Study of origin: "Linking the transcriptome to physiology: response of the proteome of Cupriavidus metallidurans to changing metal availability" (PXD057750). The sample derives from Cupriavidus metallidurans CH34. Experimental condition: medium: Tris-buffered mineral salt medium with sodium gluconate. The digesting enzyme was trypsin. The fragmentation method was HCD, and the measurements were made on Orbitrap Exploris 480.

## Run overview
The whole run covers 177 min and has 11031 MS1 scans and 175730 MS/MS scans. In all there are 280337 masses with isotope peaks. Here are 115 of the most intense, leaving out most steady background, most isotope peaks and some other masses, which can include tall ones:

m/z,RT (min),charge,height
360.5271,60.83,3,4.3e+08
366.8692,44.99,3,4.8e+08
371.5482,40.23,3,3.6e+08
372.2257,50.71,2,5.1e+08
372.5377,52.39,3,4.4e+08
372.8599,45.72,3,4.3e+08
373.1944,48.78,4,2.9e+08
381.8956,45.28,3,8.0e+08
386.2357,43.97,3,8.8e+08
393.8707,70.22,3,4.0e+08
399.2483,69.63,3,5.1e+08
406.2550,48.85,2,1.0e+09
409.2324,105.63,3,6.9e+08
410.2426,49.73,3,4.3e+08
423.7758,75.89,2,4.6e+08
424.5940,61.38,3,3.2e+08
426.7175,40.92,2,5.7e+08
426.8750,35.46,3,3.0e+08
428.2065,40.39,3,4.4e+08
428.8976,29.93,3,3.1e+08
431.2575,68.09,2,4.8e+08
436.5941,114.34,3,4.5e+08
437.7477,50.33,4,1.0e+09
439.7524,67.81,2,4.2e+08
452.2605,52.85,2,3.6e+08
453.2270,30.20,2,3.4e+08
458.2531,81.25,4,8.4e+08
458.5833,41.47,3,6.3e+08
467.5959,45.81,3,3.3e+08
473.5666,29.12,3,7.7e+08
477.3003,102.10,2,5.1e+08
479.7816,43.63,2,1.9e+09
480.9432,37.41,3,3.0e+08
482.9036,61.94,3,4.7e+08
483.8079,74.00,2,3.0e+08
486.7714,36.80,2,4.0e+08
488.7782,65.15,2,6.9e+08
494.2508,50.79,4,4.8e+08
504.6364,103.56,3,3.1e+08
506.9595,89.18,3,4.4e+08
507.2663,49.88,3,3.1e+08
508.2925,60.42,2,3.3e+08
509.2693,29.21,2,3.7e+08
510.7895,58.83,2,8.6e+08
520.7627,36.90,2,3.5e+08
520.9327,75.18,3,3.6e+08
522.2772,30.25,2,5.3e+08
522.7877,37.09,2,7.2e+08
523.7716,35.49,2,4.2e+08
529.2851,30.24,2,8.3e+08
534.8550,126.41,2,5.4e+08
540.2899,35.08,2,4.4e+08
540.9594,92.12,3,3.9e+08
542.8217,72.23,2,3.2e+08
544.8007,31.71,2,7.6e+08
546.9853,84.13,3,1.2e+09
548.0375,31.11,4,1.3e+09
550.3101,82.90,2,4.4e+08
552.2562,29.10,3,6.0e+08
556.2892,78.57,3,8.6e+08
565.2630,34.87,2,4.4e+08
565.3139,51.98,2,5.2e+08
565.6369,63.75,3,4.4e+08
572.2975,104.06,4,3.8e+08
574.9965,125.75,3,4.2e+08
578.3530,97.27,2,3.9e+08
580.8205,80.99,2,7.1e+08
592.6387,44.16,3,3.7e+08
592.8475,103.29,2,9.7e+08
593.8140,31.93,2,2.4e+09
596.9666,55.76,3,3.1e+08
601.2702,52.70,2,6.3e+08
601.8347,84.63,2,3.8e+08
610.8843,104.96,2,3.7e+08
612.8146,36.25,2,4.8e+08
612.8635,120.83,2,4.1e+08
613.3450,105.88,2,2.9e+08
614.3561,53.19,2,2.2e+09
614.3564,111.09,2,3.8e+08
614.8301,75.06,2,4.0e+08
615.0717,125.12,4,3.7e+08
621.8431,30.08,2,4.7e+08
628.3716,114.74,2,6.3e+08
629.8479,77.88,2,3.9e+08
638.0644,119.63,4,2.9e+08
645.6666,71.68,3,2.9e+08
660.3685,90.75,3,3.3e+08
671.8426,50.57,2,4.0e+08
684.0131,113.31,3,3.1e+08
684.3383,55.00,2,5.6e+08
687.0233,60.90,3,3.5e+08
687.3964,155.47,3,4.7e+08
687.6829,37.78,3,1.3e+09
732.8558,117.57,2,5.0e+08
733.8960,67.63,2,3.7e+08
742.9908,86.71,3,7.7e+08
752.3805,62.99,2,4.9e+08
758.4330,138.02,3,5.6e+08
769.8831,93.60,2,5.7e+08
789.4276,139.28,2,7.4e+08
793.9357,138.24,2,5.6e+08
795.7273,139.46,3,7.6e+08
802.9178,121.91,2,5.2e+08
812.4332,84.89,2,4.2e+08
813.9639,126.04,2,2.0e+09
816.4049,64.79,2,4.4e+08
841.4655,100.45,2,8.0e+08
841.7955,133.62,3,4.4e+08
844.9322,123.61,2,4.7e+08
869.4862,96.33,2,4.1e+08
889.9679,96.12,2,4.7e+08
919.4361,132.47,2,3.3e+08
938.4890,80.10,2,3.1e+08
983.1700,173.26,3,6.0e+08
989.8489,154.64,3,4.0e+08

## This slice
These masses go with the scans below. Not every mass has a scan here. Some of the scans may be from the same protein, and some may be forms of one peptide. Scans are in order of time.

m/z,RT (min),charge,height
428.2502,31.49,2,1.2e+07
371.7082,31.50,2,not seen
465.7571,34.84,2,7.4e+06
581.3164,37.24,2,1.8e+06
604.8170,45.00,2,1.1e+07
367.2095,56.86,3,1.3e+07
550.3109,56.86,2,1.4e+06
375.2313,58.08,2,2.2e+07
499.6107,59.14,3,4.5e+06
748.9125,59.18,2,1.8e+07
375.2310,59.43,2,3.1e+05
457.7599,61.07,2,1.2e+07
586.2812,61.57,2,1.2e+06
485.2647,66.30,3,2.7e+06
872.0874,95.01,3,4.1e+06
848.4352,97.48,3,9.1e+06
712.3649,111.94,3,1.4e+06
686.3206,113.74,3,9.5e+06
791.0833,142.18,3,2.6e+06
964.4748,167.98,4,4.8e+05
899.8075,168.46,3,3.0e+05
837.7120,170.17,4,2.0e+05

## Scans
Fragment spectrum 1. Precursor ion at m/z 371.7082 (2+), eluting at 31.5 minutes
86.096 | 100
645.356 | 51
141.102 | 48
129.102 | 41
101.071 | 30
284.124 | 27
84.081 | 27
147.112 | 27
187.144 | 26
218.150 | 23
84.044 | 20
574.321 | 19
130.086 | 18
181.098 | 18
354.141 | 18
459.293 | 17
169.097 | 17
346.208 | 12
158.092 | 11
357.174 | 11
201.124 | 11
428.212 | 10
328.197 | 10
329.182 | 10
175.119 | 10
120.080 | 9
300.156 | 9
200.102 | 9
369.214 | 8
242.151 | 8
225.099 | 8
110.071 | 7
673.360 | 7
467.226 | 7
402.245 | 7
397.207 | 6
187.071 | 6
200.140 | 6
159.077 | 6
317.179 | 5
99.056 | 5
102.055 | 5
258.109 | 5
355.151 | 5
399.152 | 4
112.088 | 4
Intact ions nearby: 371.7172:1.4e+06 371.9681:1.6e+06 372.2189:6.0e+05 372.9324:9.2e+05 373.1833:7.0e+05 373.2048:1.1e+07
What each peak is: y1 +K at 147.112, y2 +A at 218.150, y3 +Q at 346.208, y4 +I at 459.293, y5 +D at 574.321, y6 +A at 645.356, b2 +PA at 169.097, b3 +D at 284.124, b4 +I at 397.207, y1-18 at 129.102, y1-17 at 130.086, y2-18 at 200.140, y2-17 at 201.124, y3-18 at 328.197, y3-17 at 329.182, a2 at 141.102, a4 at 369.214, internal AD-28 at 159.077, internal AD at 187.071, internal QA at 200.102, internal IQ at 242.151, internal ADI at 300.156, internal DIQ at 357.174, internal ADIQ at 428.212, imm. Q-17 at 84.044, imm. K-17 at 84.081, imm. L/I at 86.096, imm. Q at 101.071
Suggested sequence: PADIQAK (prob. 99%)
Source protein: Extra-cytoplasmic Solute Receptor (bug, Q1LPQ8)

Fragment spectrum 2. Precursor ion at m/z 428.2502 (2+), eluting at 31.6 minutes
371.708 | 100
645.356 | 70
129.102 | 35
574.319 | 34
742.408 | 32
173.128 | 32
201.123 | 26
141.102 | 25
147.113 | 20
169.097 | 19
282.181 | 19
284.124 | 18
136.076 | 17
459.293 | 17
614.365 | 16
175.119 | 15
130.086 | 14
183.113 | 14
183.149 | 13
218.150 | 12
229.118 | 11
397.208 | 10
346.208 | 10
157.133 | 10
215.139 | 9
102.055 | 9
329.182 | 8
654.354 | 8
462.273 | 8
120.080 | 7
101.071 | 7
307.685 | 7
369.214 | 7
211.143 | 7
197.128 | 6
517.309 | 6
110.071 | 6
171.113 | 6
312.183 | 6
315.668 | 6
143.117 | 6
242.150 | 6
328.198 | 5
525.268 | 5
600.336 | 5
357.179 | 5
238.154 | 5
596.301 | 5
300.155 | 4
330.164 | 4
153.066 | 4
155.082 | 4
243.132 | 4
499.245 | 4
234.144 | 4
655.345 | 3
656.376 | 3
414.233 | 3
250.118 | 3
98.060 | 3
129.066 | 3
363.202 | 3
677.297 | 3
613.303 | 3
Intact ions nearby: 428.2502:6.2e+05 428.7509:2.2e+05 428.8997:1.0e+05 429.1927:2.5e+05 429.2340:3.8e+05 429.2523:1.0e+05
Relative to scan 1, this peptide measures about 113.08 Da heavier. Shared peaks include scan 1's y1, y2, y3, y4, y5 and y6. Shifted by that mass: that scan's b2 to 282.181 (b3 here), b3 to 397.208 (b4 here).
What each peak is: y1 +K at 147.113, y2 +A at 218.150, y3 +Q at 346.208, y4 +I at 459.293, y5 +D at 574.319, y6 +A at 645.356, y7 +P at 742.408, y7^2 at 371.708, b2 +LP at 211.143, b3 +A at 282.181, b4 +D at 397.208, y1-18 at 129.102, y1-17 at 130.086, y2-17 at 201.123, y3-18 at 328.198, y3-17 at 329.182, a2 at 183.149, a4 at 369.214, internal PA-28 at 141.102, internal PA at 169.097, internal DI at 229.118, internal IQ at 242.150, internal PAD at 284.124, internal ADI at 300.155, internal DIQ at 357.179, internal PADIQ at 525.268, internal PADIQA at 596.301, imm. Q at 101.071
Suggested sequence: LPADIQAK (prob. 99%)
Source protein: Extra-cytoplasmic Solute Receptor (bug, Q1LPQ8)

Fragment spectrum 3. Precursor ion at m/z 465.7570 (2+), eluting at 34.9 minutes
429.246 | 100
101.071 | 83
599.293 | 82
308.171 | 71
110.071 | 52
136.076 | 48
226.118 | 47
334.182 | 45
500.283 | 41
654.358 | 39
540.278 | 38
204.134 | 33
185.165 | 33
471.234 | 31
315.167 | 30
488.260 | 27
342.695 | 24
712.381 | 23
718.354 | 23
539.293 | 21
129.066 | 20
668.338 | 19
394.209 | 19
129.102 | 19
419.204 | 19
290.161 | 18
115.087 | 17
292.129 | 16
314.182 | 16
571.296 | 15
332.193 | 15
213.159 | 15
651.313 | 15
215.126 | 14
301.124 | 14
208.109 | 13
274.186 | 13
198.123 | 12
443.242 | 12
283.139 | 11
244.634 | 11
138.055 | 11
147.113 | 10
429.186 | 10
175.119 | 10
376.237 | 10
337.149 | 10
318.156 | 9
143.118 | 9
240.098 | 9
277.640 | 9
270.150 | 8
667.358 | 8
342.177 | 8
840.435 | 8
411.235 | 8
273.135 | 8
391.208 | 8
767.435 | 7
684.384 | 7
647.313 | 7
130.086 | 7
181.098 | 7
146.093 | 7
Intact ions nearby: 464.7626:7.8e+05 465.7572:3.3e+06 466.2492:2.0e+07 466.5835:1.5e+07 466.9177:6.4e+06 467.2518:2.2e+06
What each peak is: y1 +R at 175.119, y2 +V at 274.186, y4 +PE at 500.283, y5 +M[+15.9949] at 647.313, y6 +A at 718.354, b2 +VL at 213.159, y6-64 at 654.358, y7-64 at 767.435, a2 at 185.165
Suggested sequence: VLAM[+15.9949]PEVR (prob. 90%)
Source protein: Extra-cytoplasmic Solute Receptor (bug, Q1LPQ8)

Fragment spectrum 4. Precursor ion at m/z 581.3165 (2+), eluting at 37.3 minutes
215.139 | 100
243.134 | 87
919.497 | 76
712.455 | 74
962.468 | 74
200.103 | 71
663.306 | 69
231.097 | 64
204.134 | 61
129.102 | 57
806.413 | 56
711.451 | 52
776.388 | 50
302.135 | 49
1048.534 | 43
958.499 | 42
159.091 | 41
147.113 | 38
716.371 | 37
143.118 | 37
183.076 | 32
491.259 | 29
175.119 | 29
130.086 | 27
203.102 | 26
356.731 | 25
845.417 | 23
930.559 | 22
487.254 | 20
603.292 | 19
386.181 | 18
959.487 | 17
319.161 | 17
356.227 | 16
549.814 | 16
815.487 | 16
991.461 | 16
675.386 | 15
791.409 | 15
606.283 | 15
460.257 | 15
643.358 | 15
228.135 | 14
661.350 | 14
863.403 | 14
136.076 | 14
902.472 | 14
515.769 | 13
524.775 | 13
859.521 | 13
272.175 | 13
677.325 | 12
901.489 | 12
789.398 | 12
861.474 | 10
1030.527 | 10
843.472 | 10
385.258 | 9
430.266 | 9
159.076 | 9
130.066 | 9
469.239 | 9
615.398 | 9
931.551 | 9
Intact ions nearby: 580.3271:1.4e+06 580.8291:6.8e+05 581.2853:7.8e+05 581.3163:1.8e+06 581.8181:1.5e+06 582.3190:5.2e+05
What each peak is: none
Suggested sequence: no reliable match

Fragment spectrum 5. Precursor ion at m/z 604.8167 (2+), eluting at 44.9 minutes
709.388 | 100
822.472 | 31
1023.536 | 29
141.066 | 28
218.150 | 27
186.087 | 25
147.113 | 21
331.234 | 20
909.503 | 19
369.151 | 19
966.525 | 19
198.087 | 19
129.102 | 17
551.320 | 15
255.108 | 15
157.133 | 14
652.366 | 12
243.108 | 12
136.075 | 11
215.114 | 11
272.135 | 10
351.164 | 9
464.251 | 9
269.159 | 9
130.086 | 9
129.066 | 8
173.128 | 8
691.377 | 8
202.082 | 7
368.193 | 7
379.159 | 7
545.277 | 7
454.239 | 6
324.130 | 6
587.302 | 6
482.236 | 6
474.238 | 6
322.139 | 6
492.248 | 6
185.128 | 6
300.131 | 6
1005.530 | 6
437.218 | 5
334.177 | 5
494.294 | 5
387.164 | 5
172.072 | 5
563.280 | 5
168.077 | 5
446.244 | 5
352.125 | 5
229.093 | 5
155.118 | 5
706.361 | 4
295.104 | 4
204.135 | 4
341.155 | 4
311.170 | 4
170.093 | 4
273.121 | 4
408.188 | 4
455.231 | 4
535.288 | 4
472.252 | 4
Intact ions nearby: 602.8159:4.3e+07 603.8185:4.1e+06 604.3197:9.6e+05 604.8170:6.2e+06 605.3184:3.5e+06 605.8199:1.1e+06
What each peak is: y1 +K at 147.113, y2 +A at 218.150, y3 +L at 331.234, y4 +Y at 494.294, y5 +G at 551.320, y6 +T at 652.366, y7 +G at 709.388, y8 +I at 822.472, y9 +S at 909.503, y10 +G at 966.525, b3 +GGA at 186.087, b4 +G at 243.108, b5 +G at 300.131, b6 +S at 387.164, y1-18 at 129.102, y1-17 at 130.086, y7-18 at 691.377, y11-18 at 1005.530, b3-18 at 168.077, b6-18 at 369.151, b7-18 at 482.236, a4 at 215.114, a5 at 272.135, internal GA at 129.066, internal LA-28 at 157.133, internal LA at 185.128, internal GGS at 202.082, internal AGGS at 273.121, internal TGY at 322.139, internal GYL at 334.177, internal GTGY at 379.159, imm. Y at 136.075
Suggested sequence: GGAGGSIGTGYLAK (prob. 99%)
Source protein: Extra-cytoplasmic Solute Receptor (bug, Q1LPQ8)

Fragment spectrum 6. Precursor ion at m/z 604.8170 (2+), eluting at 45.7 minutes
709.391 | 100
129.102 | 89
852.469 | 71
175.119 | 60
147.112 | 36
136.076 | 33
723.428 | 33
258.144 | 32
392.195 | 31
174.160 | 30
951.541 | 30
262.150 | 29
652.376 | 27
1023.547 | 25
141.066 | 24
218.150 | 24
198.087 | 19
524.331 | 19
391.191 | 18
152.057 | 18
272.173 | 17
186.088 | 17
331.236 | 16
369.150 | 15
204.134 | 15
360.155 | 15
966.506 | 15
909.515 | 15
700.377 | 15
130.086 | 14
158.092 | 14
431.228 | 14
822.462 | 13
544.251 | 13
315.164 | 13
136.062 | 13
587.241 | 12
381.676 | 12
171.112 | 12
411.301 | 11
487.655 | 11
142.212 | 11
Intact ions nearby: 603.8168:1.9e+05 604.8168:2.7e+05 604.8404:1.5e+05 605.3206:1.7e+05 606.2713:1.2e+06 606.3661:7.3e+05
Same precursor as scan 5. Shared peaks include scan 5's b3, y1, y2, y3, y6, y7, y8 and y9.
What each peak is: y1 +K at 147.112, y2 +A at 218.150, y3 +L at 331.236, y6 +TGY at 652.376, y7 +G at 709.391, y8 +I at 822.462, y9 +S at 909.515, y11 +GG at 1023.547, b3 +GGA at 186.088, y1-18 at 129.102, y1-17 at 130.086, b6-18 at 369.150, a3 at 158.092, internal GSI at 258.144, imm. Y at 136.076
Suggested sequence: GGAGGSIGTGYLAK (prob. 99%)
Source protein: Extra-cytoplasmic Solute Receptor (bug, Q1LPQ8)

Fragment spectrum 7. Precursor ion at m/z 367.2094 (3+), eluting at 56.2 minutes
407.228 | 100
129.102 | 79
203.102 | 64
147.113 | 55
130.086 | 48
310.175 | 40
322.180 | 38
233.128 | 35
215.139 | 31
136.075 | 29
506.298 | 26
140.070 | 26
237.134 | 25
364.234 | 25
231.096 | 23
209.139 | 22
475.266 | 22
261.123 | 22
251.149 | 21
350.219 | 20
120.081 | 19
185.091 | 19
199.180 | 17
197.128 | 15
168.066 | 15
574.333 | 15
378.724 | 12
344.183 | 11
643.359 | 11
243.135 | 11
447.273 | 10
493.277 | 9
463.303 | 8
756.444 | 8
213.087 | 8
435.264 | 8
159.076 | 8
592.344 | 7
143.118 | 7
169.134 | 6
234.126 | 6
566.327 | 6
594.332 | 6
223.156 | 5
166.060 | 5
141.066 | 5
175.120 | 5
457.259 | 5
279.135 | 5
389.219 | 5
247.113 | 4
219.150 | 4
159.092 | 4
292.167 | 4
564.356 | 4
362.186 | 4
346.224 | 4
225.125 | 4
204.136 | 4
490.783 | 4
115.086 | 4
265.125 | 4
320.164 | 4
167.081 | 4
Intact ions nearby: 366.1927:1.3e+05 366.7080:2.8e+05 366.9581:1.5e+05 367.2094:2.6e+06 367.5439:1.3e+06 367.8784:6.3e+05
What each peak is: y1 +K at 147.113, y2 +Y at 310.175, y3 +P at 407.228, y4 +V at 506.298, y5 +H at 643.359, y5^2 at 322.180, y6 +L at 756.444, y6^2 at 378.724, y7^2 +L at 435.264, b2 +TE at 231.096, b3 +L at 344.183, b4 +L at 457.259, b5 +H at 594.332, y1-18 at 129.102, y1-17 at 130.086, y2-18 at 292.167, y3-18 at 389.219, y8-18^2 at 490.783, b2-18 at 213.087, a2 at 203.102, a5 at 566.327, internal VP-28 at 169.134, internal VP at 197.128, internal HV-28 at 209.139, internal EL-28 at 215.139, internal LH-28 at 223.156, internal EL-18 at 225.125, internal PY-28 at 233.128, internal HV at 237.134, internal EL at 243.135, internal LH at 251.149, internal PY at 261.123, internal LHV at 350.219, internal LLH at 364.234, internal LHVP at 447.273, internal LLHV at 463.303, internal ELLH at 493.277, imm. Y at 136.075
Suggested sequence: TELLHVPYK (prob. 99%)
Source protein: Extra-cytoplasmic Solute Receptor (bug, Q1LPQ8)

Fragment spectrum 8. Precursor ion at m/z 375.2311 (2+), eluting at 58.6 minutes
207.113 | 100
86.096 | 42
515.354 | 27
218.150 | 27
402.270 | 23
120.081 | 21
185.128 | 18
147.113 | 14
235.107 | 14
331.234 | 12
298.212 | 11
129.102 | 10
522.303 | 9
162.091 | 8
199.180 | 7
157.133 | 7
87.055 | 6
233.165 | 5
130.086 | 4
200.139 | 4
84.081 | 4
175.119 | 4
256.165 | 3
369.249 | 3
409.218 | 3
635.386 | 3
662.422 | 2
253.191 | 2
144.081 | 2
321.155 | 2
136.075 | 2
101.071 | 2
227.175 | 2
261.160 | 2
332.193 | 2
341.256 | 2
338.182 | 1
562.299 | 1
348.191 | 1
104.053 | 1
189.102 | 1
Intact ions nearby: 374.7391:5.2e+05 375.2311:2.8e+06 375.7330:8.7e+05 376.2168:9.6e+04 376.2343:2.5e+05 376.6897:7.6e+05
What each peak is: y1 +K at 147.113, y2 +A at 218.150, y3 +L at 331.234, y4 +A at 402.270, y5 +I at 515.354, y6 +F at 662.422, b2 +SF at 235.107, b3 +I at 348.191, y1-18 at 129.102, y1-17 at 130.086, y2-18 at 200.139, a2 at 207.113, internal IA-28 at 157.133, internal IA at 185.128, internal FI-28 at 233.165, internal ALA at 256.165, internal FI at 261.160, internal IAL at 298.212, internal IALA at 369.249, imm. K-17 at 84.081, imm. L/I at 86.096, imm. F at 120.081
Suggested sequence: SFIALAK (prob. 99%)
Source protein: Extra-cytoplasmic Solute Receptor (bug, Q1LPQ8)

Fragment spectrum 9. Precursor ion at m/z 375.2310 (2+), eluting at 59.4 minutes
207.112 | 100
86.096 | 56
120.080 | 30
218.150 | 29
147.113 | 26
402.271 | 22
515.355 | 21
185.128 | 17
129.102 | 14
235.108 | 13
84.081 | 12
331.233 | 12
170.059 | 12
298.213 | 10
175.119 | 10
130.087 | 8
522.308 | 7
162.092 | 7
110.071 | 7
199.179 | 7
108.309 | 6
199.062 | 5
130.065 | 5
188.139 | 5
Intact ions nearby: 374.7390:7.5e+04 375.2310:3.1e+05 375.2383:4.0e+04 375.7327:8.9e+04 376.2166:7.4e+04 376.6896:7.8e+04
The same precursor as scan 8. Shared peaks include scan 8's b2, y1, y2, y3, y4 and y5.
What each peak is: y1 +K at 147.113, y2 +A at 218.150, y3 +L at 331.233, y4 +A at 402.271, y5 +I at 515.355, b2 +SF at 235.108, y1-18 at 129.102, y1-17 at 130.087, a2 at 207.112, internal IA at 185.128, internal IAL at 298.213, imm. K-17 at 84.081, imm. L/I at 86.096, imm. F at 120.080
Suggested sequence: SFIALAK (prob. 99%)
Source protein: Extra-cytoplasmic Solute Receptor (bug, Q1LPQ8)

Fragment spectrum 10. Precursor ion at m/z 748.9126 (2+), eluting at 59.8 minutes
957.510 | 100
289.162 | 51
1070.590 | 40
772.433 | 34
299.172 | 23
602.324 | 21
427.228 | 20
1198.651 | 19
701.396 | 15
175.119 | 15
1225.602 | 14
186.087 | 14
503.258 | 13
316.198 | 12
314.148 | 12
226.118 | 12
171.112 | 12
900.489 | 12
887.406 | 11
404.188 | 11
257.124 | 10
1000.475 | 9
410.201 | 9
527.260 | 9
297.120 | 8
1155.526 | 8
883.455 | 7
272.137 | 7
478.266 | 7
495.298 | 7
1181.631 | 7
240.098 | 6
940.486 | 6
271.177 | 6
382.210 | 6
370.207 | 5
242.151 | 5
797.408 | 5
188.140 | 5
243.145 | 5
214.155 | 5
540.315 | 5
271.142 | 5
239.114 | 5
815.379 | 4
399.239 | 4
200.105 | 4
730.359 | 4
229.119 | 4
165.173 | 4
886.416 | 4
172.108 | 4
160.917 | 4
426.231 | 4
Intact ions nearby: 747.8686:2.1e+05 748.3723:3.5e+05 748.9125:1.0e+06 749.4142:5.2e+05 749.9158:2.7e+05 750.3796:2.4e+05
What each peak is: y1 +R at 175.119, y2 +N at 289.162, y3 +D at 404.188, y4 +V at 503.258, y5 +V at 602.324, y6 +V at 701.396, y7 +A at 772.433, y8 +Q at 900.489, y9 +G at 957.510, y10 +L at 1070.590, y11 +Q at 1198.651, b2 +LG at 171.112, b3 +Q at 299.172, b4 +Q at 427.228, b5 +L at 540.315, y2-17 at 272.137, y8-17 at 883.455, y9-17 at 940.486, y11-17 at 1181.631, b4-17 at 410.201, a3 at 271.177, internal QA-28 at 172.108, internal GQ at 186.087, internal QA at 200.105, internal QL-28 at 214.155, internal QL at 242.151, internal QQ at 257.124, internal GQQ at 314.148, internal QQL at 370.207
Suggested sequence: LGQQLGQAVVVDNR (prob. 99%)
Source protein: Extra-cytoplasmic Solute Receptor (bug, Q1LPQ8)

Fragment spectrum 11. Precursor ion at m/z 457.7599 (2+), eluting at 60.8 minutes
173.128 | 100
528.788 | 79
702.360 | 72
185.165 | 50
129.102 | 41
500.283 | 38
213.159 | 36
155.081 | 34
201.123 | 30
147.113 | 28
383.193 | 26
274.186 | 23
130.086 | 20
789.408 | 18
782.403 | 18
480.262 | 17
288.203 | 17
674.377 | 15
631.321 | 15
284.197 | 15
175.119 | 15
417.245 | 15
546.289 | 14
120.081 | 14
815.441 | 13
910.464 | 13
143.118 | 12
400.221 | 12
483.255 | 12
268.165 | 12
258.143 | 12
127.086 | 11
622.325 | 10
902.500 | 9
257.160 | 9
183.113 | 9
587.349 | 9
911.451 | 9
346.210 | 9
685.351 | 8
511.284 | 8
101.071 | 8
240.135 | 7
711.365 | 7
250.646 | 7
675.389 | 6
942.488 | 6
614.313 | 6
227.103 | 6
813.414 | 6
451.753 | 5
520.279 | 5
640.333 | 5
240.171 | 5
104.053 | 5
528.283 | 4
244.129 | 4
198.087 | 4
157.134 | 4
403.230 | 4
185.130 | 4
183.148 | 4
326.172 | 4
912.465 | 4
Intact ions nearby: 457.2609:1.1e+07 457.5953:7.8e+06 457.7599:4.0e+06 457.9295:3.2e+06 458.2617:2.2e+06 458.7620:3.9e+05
Compared with scan 3, the neutral mass is about 15.99 Da lighter. Recurring here: that scan's b2, y1, y2 and y4. Moved by the same mass: that scan's y5 to 631.321, y6 to 702.360.
What each peak is: y1 +R at 175.119, y2 +V at 274.186, y3 +E at 403.230, y4 +P at 500.283, y4^2 at 250.646, y5 +M at 631.321, y6 +A at 702.360, y7 +L at 815.441, b2 +VL at 213.159, b3 +A at 284.197, y2-17 at 257.160, y4-17 at 483.255, a2 at 185.165, internal PEV at 326.172, imm. M at 104.053
Suggested sequence: VLAMPEVR (prob. 99%)
Source protein: Extra-cytoplasmic Solute Receptor (bug, Q1LPQ8)
Further peaks fit a co-eluting peptide: ISLPGLDKEAAQK, 3+, precursor 457.26. Ions: y1 at 147.113, b2 at 201.123, y3 at 346.210, y4 at 417.245, y5 at 546.289, y7 at 789.408

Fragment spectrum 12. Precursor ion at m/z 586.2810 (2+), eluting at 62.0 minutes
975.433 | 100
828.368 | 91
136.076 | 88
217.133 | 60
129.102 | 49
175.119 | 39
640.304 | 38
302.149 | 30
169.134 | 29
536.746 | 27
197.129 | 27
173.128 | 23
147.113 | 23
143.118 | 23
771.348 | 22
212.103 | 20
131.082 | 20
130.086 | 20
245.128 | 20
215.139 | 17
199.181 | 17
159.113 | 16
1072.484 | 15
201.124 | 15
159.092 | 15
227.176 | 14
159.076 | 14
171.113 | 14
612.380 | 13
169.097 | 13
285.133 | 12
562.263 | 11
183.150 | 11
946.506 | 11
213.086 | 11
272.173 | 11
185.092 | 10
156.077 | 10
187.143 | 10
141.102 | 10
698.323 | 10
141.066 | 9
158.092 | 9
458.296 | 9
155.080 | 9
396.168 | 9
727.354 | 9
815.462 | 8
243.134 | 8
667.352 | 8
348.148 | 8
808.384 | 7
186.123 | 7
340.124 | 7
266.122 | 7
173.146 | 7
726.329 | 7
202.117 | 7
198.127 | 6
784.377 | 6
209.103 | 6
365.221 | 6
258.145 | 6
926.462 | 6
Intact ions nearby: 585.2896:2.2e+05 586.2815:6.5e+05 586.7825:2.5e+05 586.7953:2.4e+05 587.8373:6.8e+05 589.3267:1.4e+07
What each peak is: y1 +R at 175.119, y6 at 640.304, y7 +M at 771.348, y8 +G at 828.368, y9 +F at 975.433, y10 +P at 1072.484, y10^2 at 536.746, b2 +VP at 197.129, y1-17 at 158.092, y2-17 at 245.128, y3-17 at 302.149, a2 at 169.134, internal GT-28 at 131.082, internal GT-18 at 141.066, internal GT at 159.076, imm. Y at 136.076
Suggested sequence: VPFGMGTYGSR (prob. 99%)
Source protein: Carbon-monoxide dehydrogenase, large subunt (coxL, Q1LRH6)

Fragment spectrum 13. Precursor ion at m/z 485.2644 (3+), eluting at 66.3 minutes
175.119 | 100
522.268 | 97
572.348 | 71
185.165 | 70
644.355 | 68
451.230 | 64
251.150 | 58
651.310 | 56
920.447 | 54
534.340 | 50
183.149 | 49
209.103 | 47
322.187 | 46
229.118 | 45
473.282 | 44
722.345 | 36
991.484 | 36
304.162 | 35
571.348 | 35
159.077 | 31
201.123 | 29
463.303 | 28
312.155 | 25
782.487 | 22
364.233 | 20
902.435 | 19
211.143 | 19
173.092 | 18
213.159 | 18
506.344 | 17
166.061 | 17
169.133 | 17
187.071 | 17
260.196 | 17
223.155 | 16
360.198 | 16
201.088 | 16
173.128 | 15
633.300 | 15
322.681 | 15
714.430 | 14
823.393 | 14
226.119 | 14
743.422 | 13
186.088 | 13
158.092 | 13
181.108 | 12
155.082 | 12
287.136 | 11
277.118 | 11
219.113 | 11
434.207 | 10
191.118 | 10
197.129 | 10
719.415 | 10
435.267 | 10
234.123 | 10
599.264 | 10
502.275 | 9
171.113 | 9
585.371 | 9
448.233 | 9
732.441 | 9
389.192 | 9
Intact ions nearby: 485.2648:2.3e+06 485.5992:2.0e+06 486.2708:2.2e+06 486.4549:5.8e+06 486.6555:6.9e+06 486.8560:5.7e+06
What each peak is: y1 +R at 175.119, y2 +E at 304.162, y3 +F at 451.230, y3^2 at 226.119, y4 +A at 522.268, y5 +E at 651.310, y6 +A at 722.345, y7 +T at 823.393, y8 +P at 920.447, y9 +A at 991.484, b2 +VI at 213.159, b4 +LH at 463.303, b5 +A at 534.340, b7 +PT at 732.441, y1-17 at 158.092, y2-17 at 287.136, y3-17 at 434.207, y5-18 at 633.300, y8-18 at 902.435, b7-18 at 714.430, a2 at 185.165, a5 at 506.344, internal TA-18 at 155.082, internal TA at 173.092, internal HA-28 at 181.108, internal AF-28 at 191.118, internal AE at 201.088, internal HA at 209.103, internal AF at 219.113, internal LH-28 at 223.155, internal LH at 251.150, internal FE at 277.118, internal LHA at 322.187, internal ILH at 364.233
Suggested sequence: VILHAPTAEAFER (prob. 99%)
Source protein: Intracellular sulfur oxidation DsrE/DsrF family protein (Rmet_2399, Q1LKQ0)

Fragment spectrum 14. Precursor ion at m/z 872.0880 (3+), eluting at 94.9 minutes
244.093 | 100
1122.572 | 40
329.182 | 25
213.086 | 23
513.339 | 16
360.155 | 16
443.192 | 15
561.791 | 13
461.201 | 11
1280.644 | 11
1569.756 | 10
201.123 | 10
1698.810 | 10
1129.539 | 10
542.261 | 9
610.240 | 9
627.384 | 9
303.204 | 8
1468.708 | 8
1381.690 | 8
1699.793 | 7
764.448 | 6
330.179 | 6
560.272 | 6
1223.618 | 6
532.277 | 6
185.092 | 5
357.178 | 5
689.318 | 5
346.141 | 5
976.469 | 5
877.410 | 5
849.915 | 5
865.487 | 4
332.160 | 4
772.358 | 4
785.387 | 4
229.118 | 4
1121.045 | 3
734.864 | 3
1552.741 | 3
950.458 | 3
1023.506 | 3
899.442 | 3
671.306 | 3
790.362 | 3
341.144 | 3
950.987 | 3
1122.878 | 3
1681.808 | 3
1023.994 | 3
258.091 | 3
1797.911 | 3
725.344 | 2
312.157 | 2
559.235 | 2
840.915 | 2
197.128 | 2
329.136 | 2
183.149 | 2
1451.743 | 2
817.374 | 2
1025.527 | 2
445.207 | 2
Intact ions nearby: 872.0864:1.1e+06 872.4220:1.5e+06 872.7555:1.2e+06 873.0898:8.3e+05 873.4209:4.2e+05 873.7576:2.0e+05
What each peak is: y3 +GVK at 303.204, y5 +PL at 513.339, y6 +N at 627.384, y7 +H at 764.448, y8 +T at 865.487, y9 +C[+57.0215] at 1025.527, y10 +P at 1122.572, y10^2 at 561.791, y11 +T at 1223.618, y12 +G at 1280.644, y13 +T at 1381.690, y14 +S at 1468.708, y14^2 at 734.864, y15 +T at 1569.756, y15^2 at 785.387, y16 +E at 1698.810, y16^2 at 849.915, y17^2 +V at 899.442, y19^2 +FT at 1023.506, y21^2 +PD at 1129.539, b3 +AGD at 244.093, b4 +L at 357.178, b8 at 817.374, y15-17 at 1552.741, y16-17 at 1681.808, y16-18^2 at 840.915, a4 at 329.182, internal PD-28 at 185.092, internal TV at 201.123, internal PD at 213.086, internal DL at 229.118, internal PC[+57.0215] at 258.091, internal PDF at 360.155, internal PDFT at 461.201, internal PDFTV at 560.272, internal PC[+57.0215]THN at 610.240, internal PDFTVE at 689.318
Suggested sequence: AGDLPDFTVETSTGTPC[+57.0215]THNPLGVK (prob. 99%)
Source protein: Carbon-monoxide dehydrogenase, large subunt (coxL, Q1LRH6)

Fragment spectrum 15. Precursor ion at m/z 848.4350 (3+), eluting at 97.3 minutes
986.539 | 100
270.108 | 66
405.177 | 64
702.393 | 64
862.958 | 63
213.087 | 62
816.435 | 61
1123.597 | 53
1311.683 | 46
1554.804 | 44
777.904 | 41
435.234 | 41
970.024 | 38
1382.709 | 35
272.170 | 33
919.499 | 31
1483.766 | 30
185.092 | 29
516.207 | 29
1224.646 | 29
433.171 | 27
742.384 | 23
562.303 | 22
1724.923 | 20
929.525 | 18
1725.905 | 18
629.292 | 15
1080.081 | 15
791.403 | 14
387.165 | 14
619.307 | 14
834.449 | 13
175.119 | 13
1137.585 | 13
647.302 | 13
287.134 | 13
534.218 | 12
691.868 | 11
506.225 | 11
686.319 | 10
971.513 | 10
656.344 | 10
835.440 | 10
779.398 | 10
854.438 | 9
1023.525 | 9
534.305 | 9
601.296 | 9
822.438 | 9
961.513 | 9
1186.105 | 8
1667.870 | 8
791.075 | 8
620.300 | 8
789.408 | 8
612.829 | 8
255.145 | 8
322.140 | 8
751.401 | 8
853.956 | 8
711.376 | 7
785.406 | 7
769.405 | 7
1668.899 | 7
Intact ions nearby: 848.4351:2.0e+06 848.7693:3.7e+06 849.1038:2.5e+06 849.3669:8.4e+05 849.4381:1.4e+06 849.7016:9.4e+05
What each peak is: y1 +R at 175.119, y2 +P at 272.170, y3 +Y at 435.234, y4 +V at 534.305, y6 +PA at 702.393, y7 +N at 816.435, y8 +I at 929.525, y9 +G at 986.539, y10 +H at 1123.597, y10^2 at 562.303, y11 +T at 1224.646, y11^2 at 612.829, y12 +S at 1311.683, y12^2 at 656.344, y13 +A at 1382.709, y13^2 at 691.868, y14 +T at 1483.766, y14^2 at 742.384, y15 +A at 1554.804, y15^2 at 777.904, y16 +I at 1667.870, y16^2 at 834.449, y17 +G at 1724.923, y17^2 at 862.958, y18^2 +L at 919.499, y19^2 +T at 970.024, y21^2 +GY at 1080.081, y22^2 +D at 1137.585, y23^2 +P at 1186.105, y23^3 at 791.075, y2-17 at 255.145, y17-18^2 at 853.956, y17-17^2 at 854.438, y19-17^2 at 961.513, internal PD-28 at 185.092, internal PD at 213.087, internal PDG at 270.108, internal GYT at 322.140, internal PDGY at 433.171, internal PDGYT at 534.218, internal PDGYTL at 647.302, y23^3 iso1 at 791.403
Suggested sequence: ATPDGYTLGIATASTHGINPAVYPR (prob. 99%)
Source protein: Extra-cytoplasmic Solute Receptor (bug, Q1LPQ8)

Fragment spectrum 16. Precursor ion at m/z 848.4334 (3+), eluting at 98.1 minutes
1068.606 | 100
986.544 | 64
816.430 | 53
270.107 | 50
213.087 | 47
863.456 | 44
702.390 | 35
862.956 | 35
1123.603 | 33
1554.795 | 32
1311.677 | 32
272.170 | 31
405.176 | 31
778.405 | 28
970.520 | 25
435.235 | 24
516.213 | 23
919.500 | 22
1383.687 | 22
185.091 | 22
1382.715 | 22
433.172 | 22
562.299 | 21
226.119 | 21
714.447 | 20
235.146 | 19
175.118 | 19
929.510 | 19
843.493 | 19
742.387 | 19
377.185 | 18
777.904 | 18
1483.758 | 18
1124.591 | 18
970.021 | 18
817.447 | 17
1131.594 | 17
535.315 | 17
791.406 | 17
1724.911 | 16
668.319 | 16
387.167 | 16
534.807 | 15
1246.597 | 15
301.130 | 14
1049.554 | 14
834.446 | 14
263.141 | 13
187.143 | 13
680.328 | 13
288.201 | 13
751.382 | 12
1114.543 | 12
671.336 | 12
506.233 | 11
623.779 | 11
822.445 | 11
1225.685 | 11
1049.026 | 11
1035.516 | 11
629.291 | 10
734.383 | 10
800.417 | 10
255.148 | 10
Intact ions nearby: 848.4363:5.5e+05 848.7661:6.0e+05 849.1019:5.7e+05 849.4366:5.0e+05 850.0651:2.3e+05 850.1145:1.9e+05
The same precursor as scan 15. Shared peaks include that scan's y14^2, y15, y15^2, y16^2, y17, y17^2, y18^2 and y19^2.
What each peak is: y1 +R at 175.118, y2 +P at 272.170, y3 +Y at 435.235, y6 +PAV at 702.390, y7 +N at 816.430, y8 +I at 929.510, y9 +G at 986.544, y10 +H at 1123.603, y10^2 at 562.299, y12 +ST at 1311.677, y13 +A at 1382.715, y14 +T at 1483.758, y14^2 at 742.387, y15 +A at 1554.795, y15^2 at 777.904, y16^2 +I at 834.446, y17 +G at 1724.911, y17^2 at 862.956, y18^2 +L at 919.500, y19^2 +T at 970.021, y2-17 at 255.148, internal PDG at 270.107, internal PDGY at 433.172, y15^2 iso1 at 778.405, y17^2 iso1 at 863.456, y19^2 iso1 at 970.520
Suggested sequence: ATPDGYTLGIATASTHGINPAVYPR (prob. 99%)
Source protein: Extra-cytoplasmic Solute Receptor (bug, Q1LPQ8)

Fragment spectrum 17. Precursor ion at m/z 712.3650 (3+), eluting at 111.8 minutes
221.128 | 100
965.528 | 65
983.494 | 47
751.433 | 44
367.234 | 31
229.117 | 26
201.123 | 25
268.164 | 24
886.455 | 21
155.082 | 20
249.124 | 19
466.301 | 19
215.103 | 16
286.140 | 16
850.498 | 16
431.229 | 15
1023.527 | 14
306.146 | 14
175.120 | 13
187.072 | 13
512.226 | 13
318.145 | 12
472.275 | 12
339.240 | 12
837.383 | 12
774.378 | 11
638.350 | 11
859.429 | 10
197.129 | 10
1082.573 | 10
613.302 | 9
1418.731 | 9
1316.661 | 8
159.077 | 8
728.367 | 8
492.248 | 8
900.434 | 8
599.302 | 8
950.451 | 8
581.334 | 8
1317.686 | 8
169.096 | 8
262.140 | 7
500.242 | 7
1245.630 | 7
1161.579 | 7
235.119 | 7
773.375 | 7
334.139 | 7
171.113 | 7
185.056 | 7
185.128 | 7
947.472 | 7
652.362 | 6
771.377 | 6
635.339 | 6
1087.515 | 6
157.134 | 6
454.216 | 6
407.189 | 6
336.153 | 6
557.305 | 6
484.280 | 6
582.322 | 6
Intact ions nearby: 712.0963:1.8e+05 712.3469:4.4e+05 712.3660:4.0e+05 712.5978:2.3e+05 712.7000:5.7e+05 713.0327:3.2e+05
What each peak is: y2 +DK at 262.140, y4 +PL at 472.275, y5 +Y at 635.339, y7 +HN at 886.455, y8 +P at 983.494, y8^2 at 492.248, y9 +V at 1082.573, y10 +Y at 1245.630, y11 +A at 1316.661, b2 +TF at 249.124, b3 +G at 306.146, a2 at 221.128, internal GEV at 286.140, internal FGE at 334.139, internal AYVP at 431.229, internal PHNY at 512.226
Suggested sequence: TFGEVALTAYVPHNYPLDK (prob. 99%)
Source protein: Carbon-monoxide dehydrogenase, large subunt (coxL, Q1LRH6)

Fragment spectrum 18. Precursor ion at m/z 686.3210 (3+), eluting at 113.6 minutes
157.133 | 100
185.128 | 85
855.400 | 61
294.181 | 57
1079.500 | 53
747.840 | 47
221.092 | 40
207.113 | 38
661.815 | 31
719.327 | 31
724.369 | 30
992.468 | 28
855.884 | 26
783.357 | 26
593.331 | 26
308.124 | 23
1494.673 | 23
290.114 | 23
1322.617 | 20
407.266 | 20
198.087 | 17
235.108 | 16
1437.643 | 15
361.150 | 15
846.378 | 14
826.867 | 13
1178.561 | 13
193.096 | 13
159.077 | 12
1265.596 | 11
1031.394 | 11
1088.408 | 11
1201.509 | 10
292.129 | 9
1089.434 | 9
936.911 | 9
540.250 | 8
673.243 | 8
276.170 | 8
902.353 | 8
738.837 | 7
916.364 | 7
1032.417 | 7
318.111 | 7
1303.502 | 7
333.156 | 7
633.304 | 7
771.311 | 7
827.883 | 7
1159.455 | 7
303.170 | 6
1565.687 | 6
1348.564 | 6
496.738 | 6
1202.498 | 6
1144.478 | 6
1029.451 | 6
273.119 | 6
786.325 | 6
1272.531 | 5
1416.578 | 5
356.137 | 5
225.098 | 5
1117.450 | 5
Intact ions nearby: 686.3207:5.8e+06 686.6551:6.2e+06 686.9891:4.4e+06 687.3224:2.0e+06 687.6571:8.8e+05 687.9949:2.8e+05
What each peak is: y2 +FK at 294.181, y3 +L at 407.266, y5 +GE at 593.331, y6 +M at 724.369, y7 +M at 855.400, y8 +H at 992.468, y8^2 at 496.738, y9 +S at 1079.500, y9^2 at 540.250, y10 +V at 1178.561, y11 +S at 1265.596, y11^2 at 633.304, y12 +G at 1322.617, y12^2 at 661.815, y13 +N[+0.9840] at 1437.643, y13^2 at 719.327, y14 +G at 1494.673, y14^2 at 747.840, y15 +A at 1565.687, y15^2 at 783.357, y16^2 +S at 826.867, y18^2 +YG at 936.911, b2 +IA at 185.128, y2-18 at 276.170, y14-18^2 at 738.837, y17-18^2 at 846.378, a2 at 157.133, internal SA at 159.077, internal YG-28 at 193.096, internal AY-28 at 207.113, internal YG at 221.092, internal SH at 225.098, internal AY at 235.108, internal GSAG at 273.119, internal YGS-18 at 290.114, internal AYG at 292.129, internal YGS at 308.124, internal MGE at 318.111, internal SHM at 356.137
Suggested sequence: IAYGSAGN[+0.9840]GSVSHMMGELFK (prob. 99%)
Source protein: Extra-cytoplasmic Solute Receptor (bug, Q1LPQ8)

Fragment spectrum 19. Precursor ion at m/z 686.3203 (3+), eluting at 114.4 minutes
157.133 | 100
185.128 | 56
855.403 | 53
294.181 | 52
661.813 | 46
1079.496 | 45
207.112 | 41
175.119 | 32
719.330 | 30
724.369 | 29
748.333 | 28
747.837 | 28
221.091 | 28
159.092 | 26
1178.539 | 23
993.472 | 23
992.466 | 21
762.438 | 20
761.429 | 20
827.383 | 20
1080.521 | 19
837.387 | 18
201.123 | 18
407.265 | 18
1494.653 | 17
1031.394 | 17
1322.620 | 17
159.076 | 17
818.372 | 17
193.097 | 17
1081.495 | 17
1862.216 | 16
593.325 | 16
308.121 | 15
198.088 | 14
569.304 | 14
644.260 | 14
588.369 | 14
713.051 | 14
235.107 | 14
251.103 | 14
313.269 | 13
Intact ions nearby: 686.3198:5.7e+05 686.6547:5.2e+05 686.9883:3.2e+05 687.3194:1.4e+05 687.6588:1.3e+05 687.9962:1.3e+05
The same precursor as scan 18. The peaks in common include scan 18's y6, y7, y8, y9, y12, y12^2, y13^2 and y14^2.
What each peak is: y2 +FK at 294.181, y3 +L at 407.265, y5 +GE at 593.325, y6 +M at 724.369, y7 +M at 855.403, y8 +H at 992.466, y9 +S at 1079.496, y12 +GSV at 1322.620, y12^2 at 661.813, y13^2 +N[+0.9840] at 719.330, y14^2 +G at 747.837, b2 +IA at 185.128, a2 at 157.133, internal SA at 159.076, internal YG-28 at 193.097, internal AY-28 at 207.112, internal YG at 221.091, internal AY at 235.107, internal YGS at 308.121, y14^2 iso1 at 748.333, y8 iso1 at 993.472
Suggested sequence: IAYGSAGN[+0.9840]GSVSHMMGELFK (prob. 90%)
Source protein: Extra-cytoplasmic Solute Receptor (bug, Q1LPQ8)

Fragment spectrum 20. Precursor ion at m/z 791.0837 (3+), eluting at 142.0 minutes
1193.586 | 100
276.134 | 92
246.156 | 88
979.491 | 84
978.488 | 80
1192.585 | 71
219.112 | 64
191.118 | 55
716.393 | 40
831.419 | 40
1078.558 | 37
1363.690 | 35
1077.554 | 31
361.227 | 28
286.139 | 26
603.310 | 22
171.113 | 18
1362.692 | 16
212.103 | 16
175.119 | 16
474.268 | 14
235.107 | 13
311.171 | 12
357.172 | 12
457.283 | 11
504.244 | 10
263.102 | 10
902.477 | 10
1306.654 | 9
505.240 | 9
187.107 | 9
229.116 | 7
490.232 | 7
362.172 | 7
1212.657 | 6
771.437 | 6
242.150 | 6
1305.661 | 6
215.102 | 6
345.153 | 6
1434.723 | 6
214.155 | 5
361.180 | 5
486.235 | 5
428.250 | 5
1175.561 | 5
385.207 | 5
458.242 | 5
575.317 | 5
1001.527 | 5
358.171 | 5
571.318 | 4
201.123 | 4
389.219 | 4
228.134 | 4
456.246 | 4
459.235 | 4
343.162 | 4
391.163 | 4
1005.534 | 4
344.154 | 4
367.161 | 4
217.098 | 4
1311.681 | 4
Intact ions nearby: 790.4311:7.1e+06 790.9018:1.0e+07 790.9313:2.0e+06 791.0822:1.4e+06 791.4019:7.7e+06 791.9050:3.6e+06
What each peak is: y4 at 457.283, y5 +N at 571.318, y7 +SI at 771.437, y9 +VM at 1001.527, y11 +PN at 1212.657, b2 +DF at 263.102, b8 at 902.477, a2 at 235.107
Suggested sequence: DFTPITNLASVPNVMSINPNVK (prob. 50%)
Source protein: Extra-cytoplasmic Solute Receptor (bug, Q1LPQ8), if the peptide is right

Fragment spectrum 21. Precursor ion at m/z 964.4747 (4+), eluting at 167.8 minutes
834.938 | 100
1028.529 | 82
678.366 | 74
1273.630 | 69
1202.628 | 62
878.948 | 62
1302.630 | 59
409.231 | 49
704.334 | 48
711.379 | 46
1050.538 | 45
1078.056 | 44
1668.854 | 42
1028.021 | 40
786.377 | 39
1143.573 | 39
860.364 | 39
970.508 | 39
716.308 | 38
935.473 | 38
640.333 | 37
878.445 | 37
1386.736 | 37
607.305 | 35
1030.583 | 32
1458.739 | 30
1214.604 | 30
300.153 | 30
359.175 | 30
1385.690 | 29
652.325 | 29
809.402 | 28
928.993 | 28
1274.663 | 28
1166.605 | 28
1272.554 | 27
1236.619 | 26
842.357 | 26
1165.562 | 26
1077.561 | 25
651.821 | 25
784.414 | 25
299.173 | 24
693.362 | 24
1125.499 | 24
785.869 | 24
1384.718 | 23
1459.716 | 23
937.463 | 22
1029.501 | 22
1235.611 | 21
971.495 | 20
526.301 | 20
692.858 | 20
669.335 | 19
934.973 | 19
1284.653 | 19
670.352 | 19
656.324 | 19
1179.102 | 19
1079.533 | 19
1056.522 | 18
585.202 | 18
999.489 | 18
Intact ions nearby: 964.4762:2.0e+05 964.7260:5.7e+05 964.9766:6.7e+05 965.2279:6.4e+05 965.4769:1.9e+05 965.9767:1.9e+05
What each peak is: y3 +PHR at 409.231, y6 +PAT at 678.366, y7 +M at 809.402, y8 +Q at 937.463, y9 +L at 1050.538, y10 +D at 1165.562, y11 +H at 1302.630, y11^2 at 651.821, y13 +GV at 1458.739, y15 +PL at 1668.854, y15^2 at 834.938, y16^2 +S at 878.445, y18^2 +AL at 970.508, y19^2 +D at 1028.021, y20^2 +V at 1077.561, y23^2 +NAM at 1235.611, b8 at 716.308, b10 +GS at 860.364, b13 +PPA at 1125.499, b14 +F at 1272.554, b30^2 at 1459.716, b7-18 at 585.202, b10-18 at 842.357, internal INA at 299.173, internal DAL at 300.153, internal PPAFI at 526.301, y11^2 iso1 at 652.325, y16^2 iso1 at 878.948, y19^2 iso1 at 1028.529, y20^2 iso1 at 1078.056
Suggested sequence: GC[+57.0215]GEAGAIGSPPAFINAMVDALSPLGVHDLQMPATPHR (prob. 90%)
Source protein: Carbon-monoxide dehydrogenase, large subunt (coxL, Q1LRH6)

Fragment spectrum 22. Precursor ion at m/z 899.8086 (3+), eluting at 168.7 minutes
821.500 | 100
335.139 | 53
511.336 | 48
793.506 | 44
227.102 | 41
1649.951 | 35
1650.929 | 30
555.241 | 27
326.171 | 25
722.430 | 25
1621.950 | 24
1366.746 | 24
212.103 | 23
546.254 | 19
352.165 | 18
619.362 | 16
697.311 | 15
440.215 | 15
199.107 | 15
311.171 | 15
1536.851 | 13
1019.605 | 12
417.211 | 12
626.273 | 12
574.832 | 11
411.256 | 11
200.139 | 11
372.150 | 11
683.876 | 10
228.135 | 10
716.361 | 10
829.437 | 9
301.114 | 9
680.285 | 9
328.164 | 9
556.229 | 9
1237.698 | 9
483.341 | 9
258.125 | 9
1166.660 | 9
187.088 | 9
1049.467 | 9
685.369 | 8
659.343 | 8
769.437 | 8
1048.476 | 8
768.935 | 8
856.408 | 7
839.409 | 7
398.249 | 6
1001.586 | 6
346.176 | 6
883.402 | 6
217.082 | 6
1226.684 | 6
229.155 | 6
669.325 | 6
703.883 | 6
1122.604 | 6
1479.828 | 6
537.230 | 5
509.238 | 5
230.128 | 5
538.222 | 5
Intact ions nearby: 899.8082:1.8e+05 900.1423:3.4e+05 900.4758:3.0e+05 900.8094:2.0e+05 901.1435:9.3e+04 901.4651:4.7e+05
What each peak is: y2 +WF at 352.165, y9 at 1048.476, b4 at 398.249, b5 +L at 511.336, b7 +PN at 722.430, b8 +V at 821.500, b8^2 at 411.256, b10 +PT at 1019.605, b11 +F at 1166.660, b12 +A at 1237.698, b12^2 at 619.362, b13 +E at 1366.746, b13^2 at 683.876, b14 +L at 1479.828, b15 +G at 1536.851, b15^2 at 768.935, b16 +L at 1649.951, b10-18 at 1001.586, b11-18^2 at 574.832, a5 at 483.341, a8 at 793.506, a16 at 1621.950, internal NDA at 301.114, internal PNV at 311.171, internal PEV at 326.171, internal PTF-18 at 328.164, internal PTF at 346.176, internal NDAA at 372.150, internal PTFA at 417.211, internal PEVN at 440.215, internal PTFAE at 546.254, internal PEVND at 555.241, internal PTFAEL at 659.343, b15^2 iso1 at 769.437
Suggested sequence: RVAALPNVPTFAELGLPEVNDAAWF (prob. 99%)
Source protein: Extra-cytoplasmic Solute Receptor (bug, Q1LPQ8)

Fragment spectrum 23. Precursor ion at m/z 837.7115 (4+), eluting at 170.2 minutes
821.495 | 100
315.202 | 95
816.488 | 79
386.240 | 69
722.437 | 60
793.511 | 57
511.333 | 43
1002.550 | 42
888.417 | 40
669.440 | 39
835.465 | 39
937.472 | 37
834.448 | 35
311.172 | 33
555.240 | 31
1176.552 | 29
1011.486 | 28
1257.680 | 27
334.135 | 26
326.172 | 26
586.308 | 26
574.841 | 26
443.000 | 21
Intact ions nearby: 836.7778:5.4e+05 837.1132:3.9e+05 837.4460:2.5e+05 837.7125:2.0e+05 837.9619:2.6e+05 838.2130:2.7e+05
Relative to scan 22, this peptide measures about 650.41 Da heavier. Shared peaks include scan 22's b5, b7 and b8.
What each peak is: y3 +PAK at 315.202, y4 +A at 386.240, y7 +GLI at 669.440, y8 +F at 816.488, b5 at 511.333, b7 +PN at 722.437, b8 +V at 821.495, b11-18^2 at 574.841, b24-18^2 at 1257.680, internal PNV at 311.172, internal PEV at 326.172, internal PEVND at 555.240
Suggested sequence: RVAALPNVPTFAELGLPEVNDAAWFGLIAPAK (prob. 60%)
Source protein: Extra-cytoplasmic Solute Receptor (bug, Q1LPQ8), if the peptide is right

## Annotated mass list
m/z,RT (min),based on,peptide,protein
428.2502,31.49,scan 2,LPADIQAK,bug
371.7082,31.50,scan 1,PADIQAK,bug
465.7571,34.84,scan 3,VLAM[+15.9949]PEVR,bug
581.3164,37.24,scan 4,not assigned,-
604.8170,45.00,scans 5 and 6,GGAGGSIGTGYLAK,bug
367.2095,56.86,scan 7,TELLHVPYK,bug
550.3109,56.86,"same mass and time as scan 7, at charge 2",TELLHVPYK,bug
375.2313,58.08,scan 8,SFIALAK,bug
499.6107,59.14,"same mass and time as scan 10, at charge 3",LGQQLGQAVVVDNR,bug
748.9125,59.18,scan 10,LGQQLGQAVVVDNR,bug
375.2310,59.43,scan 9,SFIALAK,bug
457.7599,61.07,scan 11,VLAMPEVR,bug
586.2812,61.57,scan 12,VPFGMGTYGSR,coxL
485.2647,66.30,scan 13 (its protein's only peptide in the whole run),VILHAPTAEAFER,Intracellular sulfur oxidation DsrE/DsrF family protein (Q1LKQ0) (rests on one peptide)
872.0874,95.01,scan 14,AGDLPDFTVETSTGTPC[+57.0215]THNPLGVK,coxL
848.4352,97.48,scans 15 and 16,ATPDGYTLGIATASTHGINPAVYPR,bug
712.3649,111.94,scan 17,TFGEVALTAYVPHNYPLDK,coxL
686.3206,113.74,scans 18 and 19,IAYGSAGN[+0.9840]GSVSHMMGELFK,bug
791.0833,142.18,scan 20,DFTPITNLASVPNVMSINPNVK (only a guess),"bug, if the peptide is right"
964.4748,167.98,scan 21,GC[+57.0215]GEAGAIGSPPAFINAMVDALSPLGVHDLQMPATPHR,coxL
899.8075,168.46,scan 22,RVAALPNVPTFAELGLPEVNDAAWF,bug
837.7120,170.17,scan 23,RVAALPNVPTFAELGLPEVNDAAWFGLIAPAK (uncertain),"bug, if the peptide is right"

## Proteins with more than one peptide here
- Scans 1, 2, 3, 5, 6, 7, 8, 9, 10, 11, 15, 16, 18, 19 and 22: 10 peptides of Extra-cytoplasmic Solute Receptor (bug, Q1LPQ8). These scans cover residues 59-111, 146-152, 158-177, 182-190, 233-257, 265-272 and 280-287 of its 328 residues. Scans 20 and 23 may belong here too.
- Scans 12, 14, 17 and 21: 4 peptides of Carbon-monoxide dehydrogenase, large subunt (coxL, Q1LRH6). These scans cover residues 539-549, 601-619 and 717-779 of its 792 residues.